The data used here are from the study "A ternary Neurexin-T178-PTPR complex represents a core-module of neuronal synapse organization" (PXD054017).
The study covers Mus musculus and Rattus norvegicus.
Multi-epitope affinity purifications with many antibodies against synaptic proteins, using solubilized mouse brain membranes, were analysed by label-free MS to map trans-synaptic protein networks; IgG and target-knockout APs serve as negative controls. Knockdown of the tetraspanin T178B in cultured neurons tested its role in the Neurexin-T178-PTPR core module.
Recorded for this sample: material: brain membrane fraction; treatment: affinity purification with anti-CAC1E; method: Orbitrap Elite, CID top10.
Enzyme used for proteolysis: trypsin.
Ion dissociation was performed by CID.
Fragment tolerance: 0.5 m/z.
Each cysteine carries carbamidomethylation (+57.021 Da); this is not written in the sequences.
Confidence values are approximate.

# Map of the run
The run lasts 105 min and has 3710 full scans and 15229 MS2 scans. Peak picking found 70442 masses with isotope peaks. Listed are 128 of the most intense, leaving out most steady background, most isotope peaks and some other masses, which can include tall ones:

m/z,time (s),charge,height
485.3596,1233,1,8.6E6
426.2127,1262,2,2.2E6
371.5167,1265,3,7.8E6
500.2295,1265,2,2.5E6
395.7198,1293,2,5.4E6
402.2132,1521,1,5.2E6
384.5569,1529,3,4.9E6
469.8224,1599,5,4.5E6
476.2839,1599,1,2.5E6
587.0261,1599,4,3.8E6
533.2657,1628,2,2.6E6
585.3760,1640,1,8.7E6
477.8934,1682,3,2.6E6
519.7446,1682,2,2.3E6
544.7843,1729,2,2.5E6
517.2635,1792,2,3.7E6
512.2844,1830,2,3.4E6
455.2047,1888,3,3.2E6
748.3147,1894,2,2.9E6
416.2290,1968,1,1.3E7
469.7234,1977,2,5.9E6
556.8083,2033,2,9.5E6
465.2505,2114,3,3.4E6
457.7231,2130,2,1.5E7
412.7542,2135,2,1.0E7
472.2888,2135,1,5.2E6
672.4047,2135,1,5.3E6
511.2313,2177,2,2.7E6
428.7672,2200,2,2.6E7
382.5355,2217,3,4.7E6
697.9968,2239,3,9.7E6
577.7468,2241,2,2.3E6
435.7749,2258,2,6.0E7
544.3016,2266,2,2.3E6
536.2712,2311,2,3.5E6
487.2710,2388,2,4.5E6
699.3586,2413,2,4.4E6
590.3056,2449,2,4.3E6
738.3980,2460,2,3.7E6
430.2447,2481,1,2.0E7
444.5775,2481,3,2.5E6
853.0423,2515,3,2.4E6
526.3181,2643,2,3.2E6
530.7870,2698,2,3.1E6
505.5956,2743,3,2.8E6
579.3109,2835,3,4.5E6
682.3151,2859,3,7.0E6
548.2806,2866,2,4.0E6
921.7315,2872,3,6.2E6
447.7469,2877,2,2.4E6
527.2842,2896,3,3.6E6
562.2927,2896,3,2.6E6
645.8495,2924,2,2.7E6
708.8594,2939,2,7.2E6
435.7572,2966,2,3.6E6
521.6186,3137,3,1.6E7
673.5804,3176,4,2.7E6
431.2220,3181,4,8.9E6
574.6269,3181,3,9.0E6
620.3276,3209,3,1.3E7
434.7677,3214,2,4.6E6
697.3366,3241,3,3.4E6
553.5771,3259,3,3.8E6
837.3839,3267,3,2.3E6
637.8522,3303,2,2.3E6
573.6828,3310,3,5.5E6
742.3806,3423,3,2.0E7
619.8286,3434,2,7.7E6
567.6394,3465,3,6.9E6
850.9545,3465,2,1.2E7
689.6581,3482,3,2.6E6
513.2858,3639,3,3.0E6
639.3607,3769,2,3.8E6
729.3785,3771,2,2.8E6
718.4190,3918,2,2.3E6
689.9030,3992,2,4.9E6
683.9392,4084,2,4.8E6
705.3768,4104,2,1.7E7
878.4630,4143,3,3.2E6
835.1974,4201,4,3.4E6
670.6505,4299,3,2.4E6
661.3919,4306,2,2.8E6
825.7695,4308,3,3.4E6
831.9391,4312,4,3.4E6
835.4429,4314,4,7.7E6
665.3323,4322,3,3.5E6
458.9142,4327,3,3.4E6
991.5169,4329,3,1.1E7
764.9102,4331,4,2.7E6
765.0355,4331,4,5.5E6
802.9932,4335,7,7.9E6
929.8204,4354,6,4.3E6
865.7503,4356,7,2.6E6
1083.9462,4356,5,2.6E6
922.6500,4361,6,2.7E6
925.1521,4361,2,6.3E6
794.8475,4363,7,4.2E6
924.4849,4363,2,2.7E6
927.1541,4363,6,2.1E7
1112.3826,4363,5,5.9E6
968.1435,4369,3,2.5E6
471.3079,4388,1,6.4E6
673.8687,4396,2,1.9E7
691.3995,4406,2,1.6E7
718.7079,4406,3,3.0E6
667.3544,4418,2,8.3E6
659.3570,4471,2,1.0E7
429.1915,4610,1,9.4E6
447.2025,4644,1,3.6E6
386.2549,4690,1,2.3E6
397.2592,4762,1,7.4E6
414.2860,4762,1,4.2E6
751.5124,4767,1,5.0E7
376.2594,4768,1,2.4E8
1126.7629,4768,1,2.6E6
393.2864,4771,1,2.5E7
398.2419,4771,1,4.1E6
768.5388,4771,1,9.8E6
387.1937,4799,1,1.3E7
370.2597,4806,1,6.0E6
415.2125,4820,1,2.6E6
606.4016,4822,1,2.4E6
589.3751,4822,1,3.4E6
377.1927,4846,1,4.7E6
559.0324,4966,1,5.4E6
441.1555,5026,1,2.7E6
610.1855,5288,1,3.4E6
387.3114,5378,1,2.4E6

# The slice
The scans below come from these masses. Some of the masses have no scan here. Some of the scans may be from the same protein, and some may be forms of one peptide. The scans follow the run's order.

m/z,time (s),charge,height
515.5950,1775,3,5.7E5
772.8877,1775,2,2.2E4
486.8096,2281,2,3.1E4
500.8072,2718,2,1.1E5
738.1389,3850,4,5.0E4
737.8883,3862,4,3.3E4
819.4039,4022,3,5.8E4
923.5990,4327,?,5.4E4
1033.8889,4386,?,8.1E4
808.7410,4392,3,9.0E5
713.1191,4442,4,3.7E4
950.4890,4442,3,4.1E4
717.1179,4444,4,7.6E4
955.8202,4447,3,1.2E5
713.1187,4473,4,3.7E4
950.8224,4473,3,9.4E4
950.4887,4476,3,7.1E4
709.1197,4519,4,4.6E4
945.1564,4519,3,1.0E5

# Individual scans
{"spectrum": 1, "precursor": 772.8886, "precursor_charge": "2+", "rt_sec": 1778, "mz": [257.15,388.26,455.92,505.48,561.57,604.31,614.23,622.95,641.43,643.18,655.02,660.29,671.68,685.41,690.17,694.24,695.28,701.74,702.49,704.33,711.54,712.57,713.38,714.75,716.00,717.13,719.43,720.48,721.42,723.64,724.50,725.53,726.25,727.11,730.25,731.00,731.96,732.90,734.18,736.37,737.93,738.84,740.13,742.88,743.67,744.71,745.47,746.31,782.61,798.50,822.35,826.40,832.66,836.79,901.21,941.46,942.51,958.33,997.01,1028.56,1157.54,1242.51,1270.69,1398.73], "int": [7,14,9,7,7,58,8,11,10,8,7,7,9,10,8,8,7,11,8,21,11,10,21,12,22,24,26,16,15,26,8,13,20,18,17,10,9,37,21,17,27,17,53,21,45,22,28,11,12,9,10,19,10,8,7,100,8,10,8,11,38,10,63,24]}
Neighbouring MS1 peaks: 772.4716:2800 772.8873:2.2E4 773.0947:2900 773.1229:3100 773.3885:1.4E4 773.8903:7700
Peptide: GGADRQQLDSELQK (prob. 99%)
Source protein: Voltage-dependent R-type calcium channel subunit alpha-1E (Cacna1e, Q61290, Mus musculus)
Peaks accounted for: [(257.15, "y(2)-H2O+"), (388.26, "y(3)+"), (604.31, "y(5)+"), (622.95, "y(10)++"), (685.41, "a(7)+"), (713.38, "b(7)+"), (716.00, "y(12)++"), (719.43, "y(6)+"), (720.48, "y(6)+ M+1"), (798.50, "a(8)+"), (826.40, "b(8)+"), (941.46, "b(9)+"), (1028.56, "b(10)+"), (1157.54, "b(11)+"), (1270.69, "b(12)+"), (1398.73, "b(13)+")]

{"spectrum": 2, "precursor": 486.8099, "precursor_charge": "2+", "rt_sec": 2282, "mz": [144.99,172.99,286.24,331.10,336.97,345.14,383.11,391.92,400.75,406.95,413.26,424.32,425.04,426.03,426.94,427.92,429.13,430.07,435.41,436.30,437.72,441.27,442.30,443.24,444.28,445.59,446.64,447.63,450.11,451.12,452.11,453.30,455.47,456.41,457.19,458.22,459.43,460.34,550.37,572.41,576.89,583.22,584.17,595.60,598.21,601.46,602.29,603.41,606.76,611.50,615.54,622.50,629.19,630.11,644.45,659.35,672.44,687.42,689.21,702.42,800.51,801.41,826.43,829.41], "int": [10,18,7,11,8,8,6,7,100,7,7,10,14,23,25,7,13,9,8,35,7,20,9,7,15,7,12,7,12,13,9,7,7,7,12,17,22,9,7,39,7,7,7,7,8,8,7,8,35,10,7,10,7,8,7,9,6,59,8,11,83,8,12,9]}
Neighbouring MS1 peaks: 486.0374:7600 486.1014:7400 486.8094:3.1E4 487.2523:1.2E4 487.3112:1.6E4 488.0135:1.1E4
Peptide: TALDIKIAK (prob. 99%)
Source protein: Voltage-dependent R-type calcium channel subunit alpha-1E (Cacna1e, Q61290, Mus musculus) (or a close relative)
Peaks accounted for: [(144.99, "a(2)+"), (172.99, "b(2)+"), (286.24, "b(3)+"), (331.10, "y(3)+"), (383.11, "b(4)-H2O+"), (400.75, "y(7)++"), (436.30, "y(8)++"), (459.43, "y(4)+"), (460.34, "y(4)+ M+1"), (572.41, "y(5)+"), (687.42, "y(6)+"), (800.51, "y(7)+"), (801.41, "y(7)+ M+1"), (826.43, "b(8)+")]

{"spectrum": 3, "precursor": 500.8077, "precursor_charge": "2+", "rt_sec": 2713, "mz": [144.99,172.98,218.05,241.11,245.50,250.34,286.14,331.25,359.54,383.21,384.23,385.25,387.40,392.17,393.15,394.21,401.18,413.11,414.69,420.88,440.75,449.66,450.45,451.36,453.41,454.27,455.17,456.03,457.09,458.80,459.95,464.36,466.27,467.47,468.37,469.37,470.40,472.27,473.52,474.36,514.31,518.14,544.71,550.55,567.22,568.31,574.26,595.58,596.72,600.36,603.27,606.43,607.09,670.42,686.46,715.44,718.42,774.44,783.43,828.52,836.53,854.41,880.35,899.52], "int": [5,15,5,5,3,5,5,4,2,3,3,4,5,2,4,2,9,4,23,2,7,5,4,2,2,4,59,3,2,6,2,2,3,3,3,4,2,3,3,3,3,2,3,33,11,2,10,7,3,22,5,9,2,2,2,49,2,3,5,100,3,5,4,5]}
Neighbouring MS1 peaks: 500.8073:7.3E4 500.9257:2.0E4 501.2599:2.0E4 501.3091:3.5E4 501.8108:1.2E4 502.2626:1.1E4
Against scan 2, the neutral mass is about 28.00 Da heavier. Shared peaks include that scan's b(2)+, b(3)+ and y(3)+. Shifted by that mass, divided by the ion's charge: scan 2's b(8)+ to 854.41, y(5)+ to 600.36, y(6)+ to 715.44, y(7)+ to 828.52, y(7)++ to 414.69.
Peptide: TALDIK[+27.9949]IAK (prob. 90%)
Source protein: Voltage-dependent R-type calcium channel subunit alpha-1E (Cacna1e, Q61290, Mus musculus) (or a close relative)
Peaks accounted for: [(144.99, "a(2)+"), (172.98, "b(2)+"), (218.05, "y(2)+"), (286.14, "b(3)+"), (331.25, "y(3)+"), (401.18, "b(4)+"), (414.69, "y(7)++"), (514.31, "b(5)+"), (600.36, "y(5)+"), (670.42, "b(6)+"), (715.44, "y(6)+"), (783.43, "b(7)+"), (828.52, "y(7)+"), (836.53, "b(8)-H2O+"), (854.41, "b(8)+"), (899.52, "y(8)+")]

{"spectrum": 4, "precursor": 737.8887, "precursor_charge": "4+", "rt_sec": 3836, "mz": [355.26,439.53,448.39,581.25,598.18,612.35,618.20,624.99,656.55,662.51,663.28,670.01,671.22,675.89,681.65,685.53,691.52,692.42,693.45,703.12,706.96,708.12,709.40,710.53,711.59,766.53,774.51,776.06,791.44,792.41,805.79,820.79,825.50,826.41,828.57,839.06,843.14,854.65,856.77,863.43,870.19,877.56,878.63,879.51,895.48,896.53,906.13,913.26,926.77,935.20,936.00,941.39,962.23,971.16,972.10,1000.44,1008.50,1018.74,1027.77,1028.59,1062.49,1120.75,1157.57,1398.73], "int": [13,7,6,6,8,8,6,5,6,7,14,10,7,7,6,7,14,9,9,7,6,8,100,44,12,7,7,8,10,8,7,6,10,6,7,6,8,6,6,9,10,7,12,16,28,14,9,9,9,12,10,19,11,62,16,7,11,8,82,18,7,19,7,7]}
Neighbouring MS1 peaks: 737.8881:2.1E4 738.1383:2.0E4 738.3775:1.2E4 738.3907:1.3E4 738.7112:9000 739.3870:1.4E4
Relative to scan 1, this peptide measures about 1403.76 Da heavier. The peaks in common include scan 1's b(9)+, b(11)+ and b(13)+.
Peptide: GGADRQQLDSELQKETLAIWPHLSQK (prob. 99%)
Source protein: Voltage-dependent R-type calcium channel subunit alpha-1E (Cacna1e, Q61290, Mus musculus)
Peaks accounted for: [(355.26, "y(6)++"), (448.39, "y(7)++"), (598.18, "y(15)+++"), (612.35, "y(5)+"), (709.40, "y(6)+"), (710.53, "y(6)+ M+1"), (776.06, "y(13)++"), (825.50, "b(22)+++ or y(21)-H2O+++"), (828.57, "b(15)++"), (863.43, "b(23)+++"), (870.19, "b(16)-H2O++"), (895.48, "y(7)+"), (935.20, "b(25)+++ or b(17)++"), (941.39, "b(9)+"), (962.23, "b(18)-H2O++"), (971.16, "b(18)++"), (1000.44, "a(10)+"), (1008.50, "y(8)+"), (1018.74, "b(19)-H2O++"), (1027.77, "b(19)++"), (1120.75, "b(20)++"), (1157.57, "b(11)+"), (1398.73, "b(13)+")]

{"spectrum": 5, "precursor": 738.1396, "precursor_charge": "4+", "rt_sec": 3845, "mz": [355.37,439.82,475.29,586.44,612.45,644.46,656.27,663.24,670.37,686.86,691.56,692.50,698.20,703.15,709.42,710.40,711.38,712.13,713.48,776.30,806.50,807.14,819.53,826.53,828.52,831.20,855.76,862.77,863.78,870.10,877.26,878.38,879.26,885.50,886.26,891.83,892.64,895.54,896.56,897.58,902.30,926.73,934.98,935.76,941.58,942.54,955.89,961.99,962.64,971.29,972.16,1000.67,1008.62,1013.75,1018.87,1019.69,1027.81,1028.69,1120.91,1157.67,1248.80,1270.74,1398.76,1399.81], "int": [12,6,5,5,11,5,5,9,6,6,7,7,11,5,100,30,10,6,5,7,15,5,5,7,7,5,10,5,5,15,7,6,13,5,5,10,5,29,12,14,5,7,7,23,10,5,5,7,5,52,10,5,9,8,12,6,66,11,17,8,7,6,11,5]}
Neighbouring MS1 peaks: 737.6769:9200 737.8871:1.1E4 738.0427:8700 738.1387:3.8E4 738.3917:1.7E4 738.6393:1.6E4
Peptide: GGADRQQLDSELQKETLAIWPHLSQK as its M+1 isotope (prob. 99%)
Source protein: Voltage-dependent R-type calcium channel subunit alpha-1E (Cacna1e, Q61290, Mus musculus)
Peaks accounted for: [(355.37, "y(6)++"), (475.29, "y(4)+"), (612.45, "y(5)+"), (709.42, "y(6)+"), (710.40, "y(6)+ M+1"), (713.48, "b(7)+"), (826.53, "b(8)+"), (828.52, "b(15)++"), (870.10, "b(16)-H2O++"), (879.26, "b(16)++"), (895.54, "y(7)+"), (935.76, "b(17)++"), (941.58, "b(9)+"), (942.54, "b(9)+ M+1"), (971.29, "b(18)++"), (1008.62, "y(8)+"), (1018.87, "b(19)-H2O++"), (1027.81, "b(19)++"), (1120.91, "b(20)++"), (1157.67, "b(11)+"), (1270.74, "b(12)+"), (1398.76, "b(13)+"), (1399.81, "b(13)+ M+1")]

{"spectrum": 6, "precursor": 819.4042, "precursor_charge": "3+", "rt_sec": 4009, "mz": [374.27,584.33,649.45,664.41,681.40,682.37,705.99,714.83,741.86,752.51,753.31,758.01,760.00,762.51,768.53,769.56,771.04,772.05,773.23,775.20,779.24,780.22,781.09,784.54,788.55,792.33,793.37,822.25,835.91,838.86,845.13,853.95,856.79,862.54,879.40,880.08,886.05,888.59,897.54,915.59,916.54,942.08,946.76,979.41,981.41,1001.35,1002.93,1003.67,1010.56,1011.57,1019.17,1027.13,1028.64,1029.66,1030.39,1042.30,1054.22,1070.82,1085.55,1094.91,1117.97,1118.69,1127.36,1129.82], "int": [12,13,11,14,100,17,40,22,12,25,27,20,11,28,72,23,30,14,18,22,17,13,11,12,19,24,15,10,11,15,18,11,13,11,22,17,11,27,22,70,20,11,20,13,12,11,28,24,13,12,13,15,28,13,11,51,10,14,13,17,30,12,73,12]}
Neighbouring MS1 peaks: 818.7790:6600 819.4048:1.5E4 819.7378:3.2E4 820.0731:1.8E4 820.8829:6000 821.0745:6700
Peptide: IHYTEMYEM[+15.9949]LTLM[+15.9949]SPPLGLGK (prob. 90%) or IHYTEM[+15.9949]YEMLTLM[+15.9949]SPPLGLGK (prob. 5%)
Source protein: Voltage-dependent R-type calcium channel subunit alpha-1E (Cacna1e, Q61290, Mus musculus)
Fragments explained for the first candidate: [(374.27, "y(4)+"), (584.33, "y(6)+"), (664.41, "b(10)++ or y(7)-NH3+"), (681.40, "y(7)+"), (682.37, "y(7)+ M+1"), (705.99, "b(11)-H2O++"), (714.83, "b(11)++"), (760.00, "y(14)++"), (768.53, "y(8)+"), (769.56, "y(8)+ M+1"), (845.13, "b(13)++"), (888.59, "b(14)++"), (897.54, "y(9)-H2O+"), (915.59, "y(9)+"), (916.54, "y(9)+ M+1"), (1028.64, "y(10)+"), (1029.66, "y(10)+ M+1"), (1042.30, "b(17)++"), (1070.82, "b(18)++"), (1127.36, "b(19)++")]

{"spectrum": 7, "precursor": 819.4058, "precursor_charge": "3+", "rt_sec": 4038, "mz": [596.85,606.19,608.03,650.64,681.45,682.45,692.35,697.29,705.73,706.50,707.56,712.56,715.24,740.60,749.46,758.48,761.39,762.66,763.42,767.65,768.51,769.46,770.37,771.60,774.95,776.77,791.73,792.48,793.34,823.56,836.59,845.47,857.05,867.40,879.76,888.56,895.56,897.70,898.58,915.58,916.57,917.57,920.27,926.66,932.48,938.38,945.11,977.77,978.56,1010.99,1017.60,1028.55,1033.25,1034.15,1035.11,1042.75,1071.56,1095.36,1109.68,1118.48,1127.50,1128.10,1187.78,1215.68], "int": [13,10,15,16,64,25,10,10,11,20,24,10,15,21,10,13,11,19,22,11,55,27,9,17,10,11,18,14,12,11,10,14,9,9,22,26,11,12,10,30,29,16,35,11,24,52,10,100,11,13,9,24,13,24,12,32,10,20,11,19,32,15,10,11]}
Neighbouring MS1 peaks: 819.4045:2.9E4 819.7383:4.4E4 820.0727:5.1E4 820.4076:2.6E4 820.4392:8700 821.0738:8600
The same precursor as scan 6 and at about the same time. Shared peaks include that scan's b(14)++, b(19)++, y(7)+, y(8)+, y(9)+ and y(10)+.
Peptide: IHYTEMYEM[+15.9949]LTLM[+15.9949]SPPLGLGK (prob. 80%) or IHYTEM[+15.9949]YEMLTLM[+15.9949]SPPLGLGK (prob. 10%)
Source protein: Voltage-dependent R-type calcium channel subunit alpha-1E (Cacna1e, Q61290, Mus musculus)
Fragments explained for the first candidate: [(681.45, "y(7)+"), (682.45, "y(7)+ M+1"), (768.51, "y(8)+"), (769.46, "y(8)+ M+1"), (771.60, "b(12)++"), (888.56, "b(14)++"), (915.58, "y(9)+"), (938.38, "b(7)+"), (1028.55, "y(10)+"), (1127.50, "b(19)++")]

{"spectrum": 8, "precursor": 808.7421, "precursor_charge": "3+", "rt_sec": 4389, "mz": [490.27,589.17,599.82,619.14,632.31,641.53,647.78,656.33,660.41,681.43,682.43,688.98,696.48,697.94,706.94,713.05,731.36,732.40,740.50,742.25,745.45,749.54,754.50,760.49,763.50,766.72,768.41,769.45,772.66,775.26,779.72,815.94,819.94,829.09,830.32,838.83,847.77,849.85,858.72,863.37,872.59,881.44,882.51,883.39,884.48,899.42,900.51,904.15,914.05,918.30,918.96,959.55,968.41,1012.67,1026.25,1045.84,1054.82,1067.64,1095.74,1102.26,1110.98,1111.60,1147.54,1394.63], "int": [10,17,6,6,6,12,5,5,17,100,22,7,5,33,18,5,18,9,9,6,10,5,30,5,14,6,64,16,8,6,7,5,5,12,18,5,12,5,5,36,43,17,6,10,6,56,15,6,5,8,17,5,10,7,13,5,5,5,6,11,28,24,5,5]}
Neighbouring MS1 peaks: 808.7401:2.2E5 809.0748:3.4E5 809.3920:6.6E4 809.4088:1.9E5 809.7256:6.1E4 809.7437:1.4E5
Against scan 6, the neutral mass is about 31.99 Da lighter. Recurring here: scan 6's y(7)+ and y(8)+. Shifted by that mass, divided by the ion's charge: that scan's b(13)++ to 829.09, b(14)++ to 872.59, b(17)++ to 1026.25, b(19)++ to 1110.98.
Peptide: IHYTEMYEMLTLMSPPLGLGK (prob. 99%)
Source protein: Voltage-dependent R-type calcium channel subunit alpha-1E (Cacna1e, Q61290, Mus musculus)
Peaks accounted for: [(599.82, "b(9)++"), (656.33, "b(10)++"), (681.43, "y(7)+"), (682.43, "y(7)+ M+1"), (697.94, "b(11)-H2O++"), (706.94, "b(11)++"), (754.50, "b(12)-H2O++"), (763.50, "b(12)++"), (768.41, "y(8)+"), (769.45, "y(8)+ M+1"), (775.26, "b(6)+"), (829.09, "b(13)++"), (863.37, "b(14)-H2O++"), (872.59, "b(14)++"), (881.44, "y(9)-H2O+"), (882.51, "y(9)-H2O+ M+1"), (899.42, "y(9)+"), (900.51, "y(9)+ M+1"), (1012.67, "y(10)+"), (1026.25, "b(17)++"), (1102.26, "b(19)-H2O++"), (1110.98, "b(19)++"), (1394.63, "b(11)-H2O+")]

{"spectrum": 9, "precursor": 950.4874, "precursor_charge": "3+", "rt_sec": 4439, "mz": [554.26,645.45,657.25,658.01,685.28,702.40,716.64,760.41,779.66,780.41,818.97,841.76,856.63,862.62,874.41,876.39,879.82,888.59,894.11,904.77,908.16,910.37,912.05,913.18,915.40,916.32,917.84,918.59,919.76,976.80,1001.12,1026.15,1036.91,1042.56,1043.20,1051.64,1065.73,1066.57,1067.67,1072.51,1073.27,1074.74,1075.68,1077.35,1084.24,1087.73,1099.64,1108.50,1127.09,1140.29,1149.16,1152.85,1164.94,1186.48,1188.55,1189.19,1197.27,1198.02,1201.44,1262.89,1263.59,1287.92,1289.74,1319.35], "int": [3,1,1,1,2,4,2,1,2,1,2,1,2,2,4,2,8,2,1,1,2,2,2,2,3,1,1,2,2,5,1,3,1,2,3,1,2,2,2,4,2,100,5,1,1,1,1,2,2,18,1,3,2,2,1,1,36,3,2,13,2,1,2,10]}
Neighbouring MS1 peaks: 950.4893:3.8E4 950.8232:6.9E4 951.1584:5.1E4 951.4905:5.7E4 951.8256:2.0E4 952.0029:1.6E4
Peptide: LVLMNMPVAEDM[+15.9949]TVHFTSTLMALIR (prob. 98%)
Source protein: Voltage-dependent R-type calcium channel subunit alpha-1E (Cacna1e, Q61290, Mus musculus)
Peaks accounted for: [(554.26, "b(5)-NH3+"), (702.40, "b(6)+"), (976.80, "y(17)++"), (1026.15, "y(18)++"), (1065.73, "y(19)-H2O++"), (1074.74, "y(19)++"), (1140.29, "y(20)++"), (1152.85, "y(10)+"), (1197.27, "y(21)++"), (1262.89, "y(22)++"), (1289.74, "y(11)+"), (1319.35, "y(23)++")]

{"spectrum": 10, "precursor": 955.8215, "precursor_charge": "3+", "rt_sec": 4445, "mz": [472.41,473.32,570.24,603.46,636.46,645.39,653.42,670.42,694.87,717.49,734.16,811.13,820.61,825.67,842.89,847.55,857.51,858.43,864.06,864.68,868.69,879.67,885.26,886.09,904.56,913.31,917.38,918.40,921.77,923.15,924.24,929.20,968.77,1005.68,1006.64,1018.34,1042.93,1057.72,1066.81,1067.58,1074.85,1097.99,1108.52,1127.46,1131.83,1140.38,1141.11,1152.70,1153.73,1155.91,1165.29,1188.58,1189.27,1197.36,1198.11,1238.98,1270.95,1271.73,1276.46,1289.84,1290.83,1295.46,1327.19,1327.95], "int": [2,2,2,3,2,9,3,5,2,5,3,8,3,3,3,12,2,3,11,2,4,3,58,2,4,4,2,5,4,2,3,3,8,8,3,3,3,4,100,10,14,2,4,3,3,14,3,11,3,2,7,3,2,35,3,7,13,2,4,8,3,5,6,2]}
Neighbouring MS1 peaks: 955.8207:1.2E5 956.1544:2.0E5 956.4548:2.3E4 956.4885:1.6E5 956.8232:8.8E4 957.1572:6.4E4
Relative to scan 9, the neutral mass is about 16.00 Da heavier. Shared peaks include that scan's y(10)+, y(20)++ and y(21)++. Moved by the same mass, divided by the ion's charge: scan 9's y(22)++ to 1270.95, y(23)++ to 1327.19.
Peptide: LVLM[+15.9949]NM[+15.9949]PVAEDMTVHFTSTLMALIR (prob. 99%)
Source protein: Voltage-dependent R-type calcium channel subunit alpha-1E (Cacna1e, Q61290, Mus musculus)
Peaks accounted for: [(472.41, "y(4)+"), (603.46, "y(5)+"), (645.39, "y(11)++"), (811.13, "y(14)++"), (847.55, "y(22)+++"), (857.51, "b(15)++"), (868.69, "y(15)++"), (885.26, "y(23)+++"), (904.56, "y(8)+"), (968.77, "y(17)++"), (1005.68, "y(9)+"), (1006.64, "y(9)+ M+1"), (1018.34, "y(18)++"), (1066.81, "y(19)++"), (1140.38, "y(20)++"), (1152.70, "y(10)+"), (1153.73, "y(10)+ M+1"), (1197.36, "y(21)++"), (1270.95, "y(22)++"), (1289.84, "y(11)+ or b(23)++"), (1327.19, "y(23)++")]

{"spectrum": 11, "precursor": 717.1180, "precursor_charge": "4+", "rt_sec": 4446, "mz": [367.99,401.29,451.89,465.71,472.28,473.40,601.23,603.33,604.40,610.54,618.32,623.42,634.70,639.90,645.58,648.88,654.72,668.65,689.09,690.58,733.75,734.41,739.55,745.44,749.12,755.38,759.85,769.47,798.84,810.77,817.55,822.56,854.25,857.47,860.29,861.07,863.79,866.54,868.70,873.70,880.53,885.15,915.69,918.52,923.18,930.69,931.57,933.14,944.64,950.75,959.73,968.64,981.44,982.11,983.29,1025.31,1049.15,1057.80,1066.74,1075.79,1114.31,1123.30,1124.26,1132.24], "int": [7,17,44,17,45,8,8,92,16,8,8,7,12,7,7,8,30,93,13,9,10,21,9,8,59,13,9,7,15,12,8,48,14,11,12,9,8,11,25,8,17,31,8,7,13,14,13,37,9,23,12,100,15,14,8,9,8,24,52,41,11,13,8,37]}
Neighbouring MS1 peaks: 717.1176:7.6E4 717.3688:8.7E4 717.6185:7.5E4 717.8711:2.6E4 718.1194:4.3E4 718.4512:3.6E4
Same neutral mass as scan 10, at another charge and at about the same time. The peaks in common include scan 10's b(15)++, y(4)+, y(5)+, y(11)++, y(15)++, y(17)++, y(19)++ and y(23)+++.
Peptide: LVLM[+15.9949]NM[+15.9949]PVAEDMTVHFTSTLMALIR (prob. 99%)
Source protein: Voltage-dependent R-type calcium channel subunit alpha-1E (Cacna1e, Q61290, Mus musculus)
Peaks accounted for: [(401.29, "y(3)+"), (472.28, "y(4)+"), (603.33, "y(5)+"), (604.40, "y(5)+ M+1"), (623.42, "b(11)++"), (645.58, "y(11)++"), (689.09, "b(12)++"), (734.41, "b(6)+"), (739.55, "b(13)++"), (745.44, "y(13)++"), (817.55, "y(7)+"), (857.47, "b(15)++"), (868.70, "y(15)++"), (885.15, "y(23)+++"), (933.14, "y(16)++"), (968.64, "y(17)++"), (981.44, "b(17)++"), (1025.31, "b(18)++"), (1066.74, "y(19)++"), (1075.79, "b(19)++"), (1132.24, "b(20)++")]

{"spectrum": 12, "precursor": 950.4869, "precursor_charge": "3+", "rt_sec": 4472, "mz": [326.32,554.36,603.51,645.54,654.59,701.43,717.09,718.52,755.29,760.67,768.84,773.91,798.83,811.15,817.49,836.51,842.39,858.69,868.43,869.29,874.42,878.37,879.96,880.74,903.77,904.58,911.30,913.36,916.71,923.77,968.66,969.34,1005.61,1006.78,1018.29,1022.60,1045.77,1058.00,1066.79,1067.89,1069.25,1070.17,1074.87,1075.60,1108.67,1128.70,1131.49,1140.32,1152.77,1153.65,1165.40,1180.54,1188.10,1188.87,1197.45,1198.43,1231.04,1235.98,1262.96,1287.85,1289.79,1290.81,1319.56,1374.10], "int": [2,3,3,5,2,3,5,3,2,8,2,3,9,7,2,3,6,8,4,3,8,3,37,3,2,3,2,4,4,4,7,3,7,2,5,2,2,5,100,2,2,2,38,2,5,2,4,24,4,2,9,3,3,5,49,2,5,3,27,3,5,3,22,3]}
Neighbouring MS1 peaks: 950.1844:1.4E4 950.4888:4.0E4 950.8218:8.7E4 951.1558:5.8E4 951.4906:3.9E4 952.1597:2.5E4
The same precursor as scan 9. A modification may sit on another residue here, which would move the fragments between the two sites. Shared peaks include scan 9's y(10)+, y(11)+, y(20)++, y(21)++, y(22)++ and y(23)++.
Peptide: LVLMNM[+15.9949]PVAEDMTVHFTSTLMALIR (prob. 95%)
Source protein: Voltage-dependent R-type calcium channel subunit alpha-1E (Cacna1e, Q61290, Mus musculus)
Peaks accounted for: [(326.32, "b(3)+"), (554.36, "b(5)-NH3+"), (603.51, "y(5)+"), (701.43, "b(6)-NH3+"), (718.52, "b(6)+"), (760.67, "y(20)+++"), (798.83, "y(21)+++"), (811.15, "y(14)++"), (817.49, "y(7)+"), (868.43, "y(15)++"), (879.96, "y(23)+++"), (904.58, "y(8)+"), (1005.61, "y(9)+"), (1006.78, "y(9)+ M+1"), (1066.79, "y(19)++"), (1140.32, "y(20)++"), (1152.77, "y(10)+"), (1153.65, "y(10)+ M+1"), (1197.45, "y(21)++"), (1262.96, "y(22)++"), (1289.79, "y(11)+"), (1290.81, "y(11)+ M+1"), (1319.56, "y(23)++")]

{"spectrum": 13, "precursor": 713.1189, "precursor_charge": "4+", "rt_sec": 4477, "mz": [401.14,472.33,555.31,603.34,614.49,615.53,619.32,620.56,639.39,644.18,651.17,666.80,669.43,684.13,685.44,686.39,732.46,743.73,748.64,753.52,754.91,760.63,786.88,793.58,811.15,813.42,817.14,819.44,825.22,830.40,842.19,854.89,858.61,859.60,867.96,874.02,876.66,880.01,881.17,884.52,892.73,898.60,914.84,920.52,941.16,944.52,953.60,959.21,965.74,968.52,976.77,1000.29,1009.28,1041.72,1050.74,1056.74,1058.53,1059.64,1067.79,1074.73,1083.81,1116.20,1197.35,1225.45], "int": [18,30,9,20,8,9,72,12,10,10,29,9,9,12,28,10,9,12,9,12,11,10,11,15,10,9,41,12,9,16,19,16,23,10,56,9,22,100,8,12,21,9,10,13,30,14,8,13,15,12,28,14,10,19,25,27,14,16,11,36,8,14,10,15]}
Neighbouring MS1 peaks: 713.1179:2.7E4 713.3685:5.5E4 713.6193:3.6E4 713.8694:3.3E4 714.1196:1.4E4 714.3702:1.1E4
The same neutral mass as scan 9, in a different charge state. A modification may sit on another residue here, which would move the fragments between the two sites. Recurring here: that scan's y(17)++, y(19)++ and y(21)++.
Peptide: LVLMNMPVAEDMTVHFTSTLM[+15.9949]ALIR (prob. 99%)
Source protein: Voltage-dependent R-type calcium channel subunit alpha-1E (Cacna1e, Q61290, Mus musculus)
Peaks accounted for: [(401.14, "y(3)+"), (472.33, "y(4)+"), (619.32, "y(5)+"), (732.46, "y(6)+"), (753.52, "y(13)++"), (876.66, "y(15)++"), (880.01, "y(23)+++"), (898.60, "b(8)+"), (914.84, "b(16)++"), (920.52, "y(8)+"), (941.16, "y(16)++"), (965.74, "b(17)++"), (976.77, "y(17)++"), (1009.28, "b(18)++"), (1059.64, "b(19)++"), (1074.73, "y(19)++"), (1116.20, "b(20)++"), (1197.35, "y(21)++")]

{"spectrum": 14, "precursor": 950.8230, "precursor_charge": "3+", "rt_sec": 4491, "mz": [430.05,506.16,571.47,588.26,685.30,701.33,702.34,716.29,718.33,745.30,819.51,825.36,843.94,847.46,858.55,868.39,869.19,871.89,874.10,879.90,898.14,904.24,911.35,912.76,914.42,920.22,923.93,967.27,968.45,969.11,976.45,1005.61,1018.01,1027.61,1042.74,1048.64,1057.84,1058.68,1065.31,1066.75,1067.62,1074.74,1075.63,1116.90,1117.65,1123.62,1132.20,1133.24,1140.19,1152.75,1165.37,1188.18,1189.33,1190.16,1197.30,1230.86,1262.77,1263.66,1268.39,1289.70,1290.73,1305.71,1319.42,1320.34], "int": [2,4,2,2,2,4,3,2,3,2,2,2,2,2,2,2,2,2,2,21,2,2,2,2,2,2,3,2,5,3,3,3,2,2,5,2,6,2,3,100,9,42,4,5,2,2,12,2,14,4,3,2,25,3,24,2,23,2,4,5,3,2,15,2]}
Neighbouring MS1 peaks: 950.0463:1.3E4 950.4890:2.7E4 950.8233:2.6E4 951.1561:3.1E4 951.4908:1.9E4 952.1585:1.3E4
Peptide: LVLMNM[+15.9949]PVAEDMTVHFTSTLMALIR as its M+1 isotope (prob. 80%) or LVLM[+15.9949]NMPVAEDMTVHFTSTLMALIR as its M+1 isotope (prob. 10%)
Source protein: Voltage-dependent R-type calcium channel subunit alpha-1E (Cacna1e, Q61290, Mus musculus)
Fragments explained for the first candidate: [(701.33, "b(6)-NH3+"), (718.33, "b(6)+"), (868.39, "y(15)++"), (879.90, "y(23)+++"), (1005.61, "y(9)+"), (1018.01, "y(18)++"), (1066.75, "y(19)++"), (1140.19, "y(20)++"), (1152.75, "y(10)+"), (1197.30, "y(21)++"), (1262.77, "y(22)++"), (1289.70, "y(11)+"), (1290.73, "y(11)+ M+1"), (1319.42, "y(23)++")]

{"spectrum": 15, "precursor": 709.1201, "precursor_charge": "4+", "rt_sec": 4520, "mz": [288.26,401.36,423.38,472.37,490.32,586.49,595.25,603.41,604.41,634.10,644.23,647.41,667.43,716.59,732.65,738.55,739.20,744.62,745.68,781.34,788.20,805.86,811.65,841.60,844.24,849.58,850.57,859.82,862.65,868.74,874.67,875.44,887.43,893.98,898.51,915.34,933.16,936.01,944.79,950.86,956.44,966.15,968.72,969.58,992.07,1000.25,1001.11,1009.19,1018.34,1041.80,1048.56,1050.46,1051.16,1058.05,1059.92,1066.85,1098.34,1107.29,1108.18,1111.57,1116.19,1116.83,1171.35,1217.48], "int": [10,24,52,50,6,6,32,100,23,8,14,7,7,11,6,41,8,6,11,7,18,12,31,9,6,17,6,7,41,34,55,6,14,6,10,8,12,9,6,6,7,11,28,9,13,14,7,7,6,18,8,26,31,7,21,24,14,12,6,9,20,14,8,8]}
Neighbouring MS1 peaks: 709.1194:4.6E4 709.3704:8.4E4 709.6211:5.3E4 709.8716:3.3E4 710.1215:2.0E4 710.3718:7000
Relative to scan 12, the neutral mass is about 15.99 Da lighter. The peaks in common include scan 12's y(5)+, y(15)++ and y(19)++. Moved by the same mass, divided by the ion's charge: scan 12's y(23)+++ to 874.67.
Peptide: LVLMNMPVAEDMTVHFTSTLMALIR (prob. 99%)
Source protein: Voltage-dependent R-type calcium channel subunit alpha-1E (Cacna1e, Q61290, Mus musculus)
Peaks accounted for: [(288.26, "y(2)+"), (401.36, "y(3)+"), (472.37, "y(4)+"), (586.49, "y(5)-NH3+"), (603.41, "y(5)+"), (604.41, "y(5)+ M+1"), (716.59, "y(6)+"), (745.68, "y(13)++"), (781.34, "b(7)-H2O+"), (841.60, "b(15)++"), (868.74, "y(15)++"), (874.67, "y(23)+++"), (898.51, "b(8)+"), (915.34, "b(16)++"), (933.16, "y(16)++"), (968.72, "y(17)++"), (1000.25, "b(18)-H2O++"), (1018.34, "y(18)++"), (1059.92, "b(19)++"), (1066.85, "y(19)++"), (1107.29, "b(20)-H2O++"), (1116.19, "b(20)++"), (1217.48, "b(22)++")]

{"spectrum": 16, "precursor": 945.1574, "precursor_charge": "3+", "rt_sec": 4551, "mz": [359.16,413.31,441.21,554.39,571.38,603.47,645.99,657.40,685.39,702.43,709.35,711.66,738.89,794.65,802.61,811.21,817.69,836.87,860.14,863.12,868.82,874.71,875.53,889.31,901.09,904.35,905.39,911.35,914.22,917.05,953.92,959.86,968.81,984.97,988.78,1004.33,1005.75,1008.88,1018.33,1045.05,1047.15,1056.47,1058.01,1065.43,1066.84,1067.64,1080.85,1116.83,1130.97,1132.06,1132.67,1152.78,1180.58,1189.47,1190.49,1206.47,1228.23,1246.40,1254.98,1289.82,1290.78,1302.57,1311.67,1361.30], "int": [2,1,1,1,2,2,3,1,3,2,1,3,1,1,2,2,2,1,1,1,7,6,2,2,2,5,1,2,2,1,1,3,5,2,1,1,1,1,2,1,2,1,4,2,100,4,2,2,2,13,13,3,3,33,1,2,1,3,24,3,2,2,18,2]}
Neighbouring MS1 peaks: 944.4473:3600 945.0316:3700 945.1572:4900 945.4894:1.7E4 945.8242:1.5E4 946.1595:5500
The same neutral mass as scan 15, at another charge. Recurring here: that scan's y(17)++, y(18)++, y(19)++ and y(23)+++.
Peptide: LVLMNMPVAEDMTVHFTSTLMALIR (prob. 99%)
Source protein: Voltage-dependent R-type calcium channel subunit alpha-1E (Cacna1e, Q61290, Mus musculus)
Peaks accounted for: [(685.39, "b(6)-NH3+"), (711.66, "y(19)+++"), (874.71, "y(23)+++"), (968.81, "y(17)++"), (1018.33, "y(18)++"), (1066.84, "y(19)++"), (1132.06, "y(20)++"), (1152.78, "y(10)+"), (1189.47, "y(21)++"), (1254.98, "y(22)++"), (1289.82, "y(11)+"), (1290.78, "y(11)+ M+1")]

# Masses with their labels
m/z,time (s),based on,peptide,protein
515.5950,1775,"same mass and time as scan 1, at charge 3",GGADRQQLDSELQK,Cacna1e
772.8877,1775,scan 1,GGADRQQLDSELQK,Cacna1e
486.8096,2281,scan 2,TALDIKIAK,Cacna1e (or a close relative)
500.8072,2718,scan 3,TALDIK[+27.9949]IAK,Cacna1e (or a close relative)
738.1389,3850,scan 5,GGADRQQLDSELQKETLAIWPHLSQK as its M+1 isotope,Cacna1e
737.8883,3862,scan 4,GGADRQQLDSELQKETLAIWPHLSQK,Cacna1e
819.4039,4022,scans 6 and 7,IHYTEMYEM[+15.9949]LTLM[+15.9949]SPPLGLGK (site uncertain),Cacna1e
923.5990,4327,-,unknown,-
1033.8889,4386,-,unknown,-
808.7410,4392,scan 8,IHYTEMYEMLTLMSPPLGLGK,Cacna1e
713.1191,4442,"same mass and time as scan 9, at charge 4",LVLMNMPVAEDM[+15.9949]TVHFTSTLMALIR,Cacna1e
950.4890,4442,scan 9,LVLMNMPVAEDM[+15.9949]TVHFTSTLMALIR,Cacna1e
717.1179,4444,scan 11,LVLM[+15.9949]NM[+15.9949]PVAEDMTVHFTSTLMALIR,Cacna1e
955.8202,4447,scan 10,LVLM[+15.9949]NM[+15.9949]PVAEDMTVHFTSTLMALIR,Cacna1e
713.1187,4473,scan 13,LVLMNMPVAEDMTVHFTSTLM[+15.9949]ALIR,Cacna1e
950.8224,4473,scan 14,LVLMNM[+15.9949]PVAEDMTVHFTSTLMALIR as its M+1 isotope (site uncertain),Cacna1e
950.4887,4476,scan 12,LVLMNM[+15.9949]PVAEDMTVHFTSTLMALIR,Cacna1e
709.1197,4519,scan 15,LVLMNMPVAEDMTVHFTSTLMALIR,Cacna1e
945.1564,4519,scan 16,LVLMNMPVAEDMTVHFTSTLMALIR,Cacna1e

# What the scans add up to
- Scans 1, 2, 3, 4, 5, 6, 7, 8, 9, 10, 11, 12, 13, 14, 15 and 16: 5 peptides of Voltage-dependent R-type calcium channel subunit alpha-1E (Cacna1e, Q61290, Mus musculus). These scans cover residues 1762-1782 and 1793-1852 of its 2272 residues. 1 of the peptides could also come from a close relative.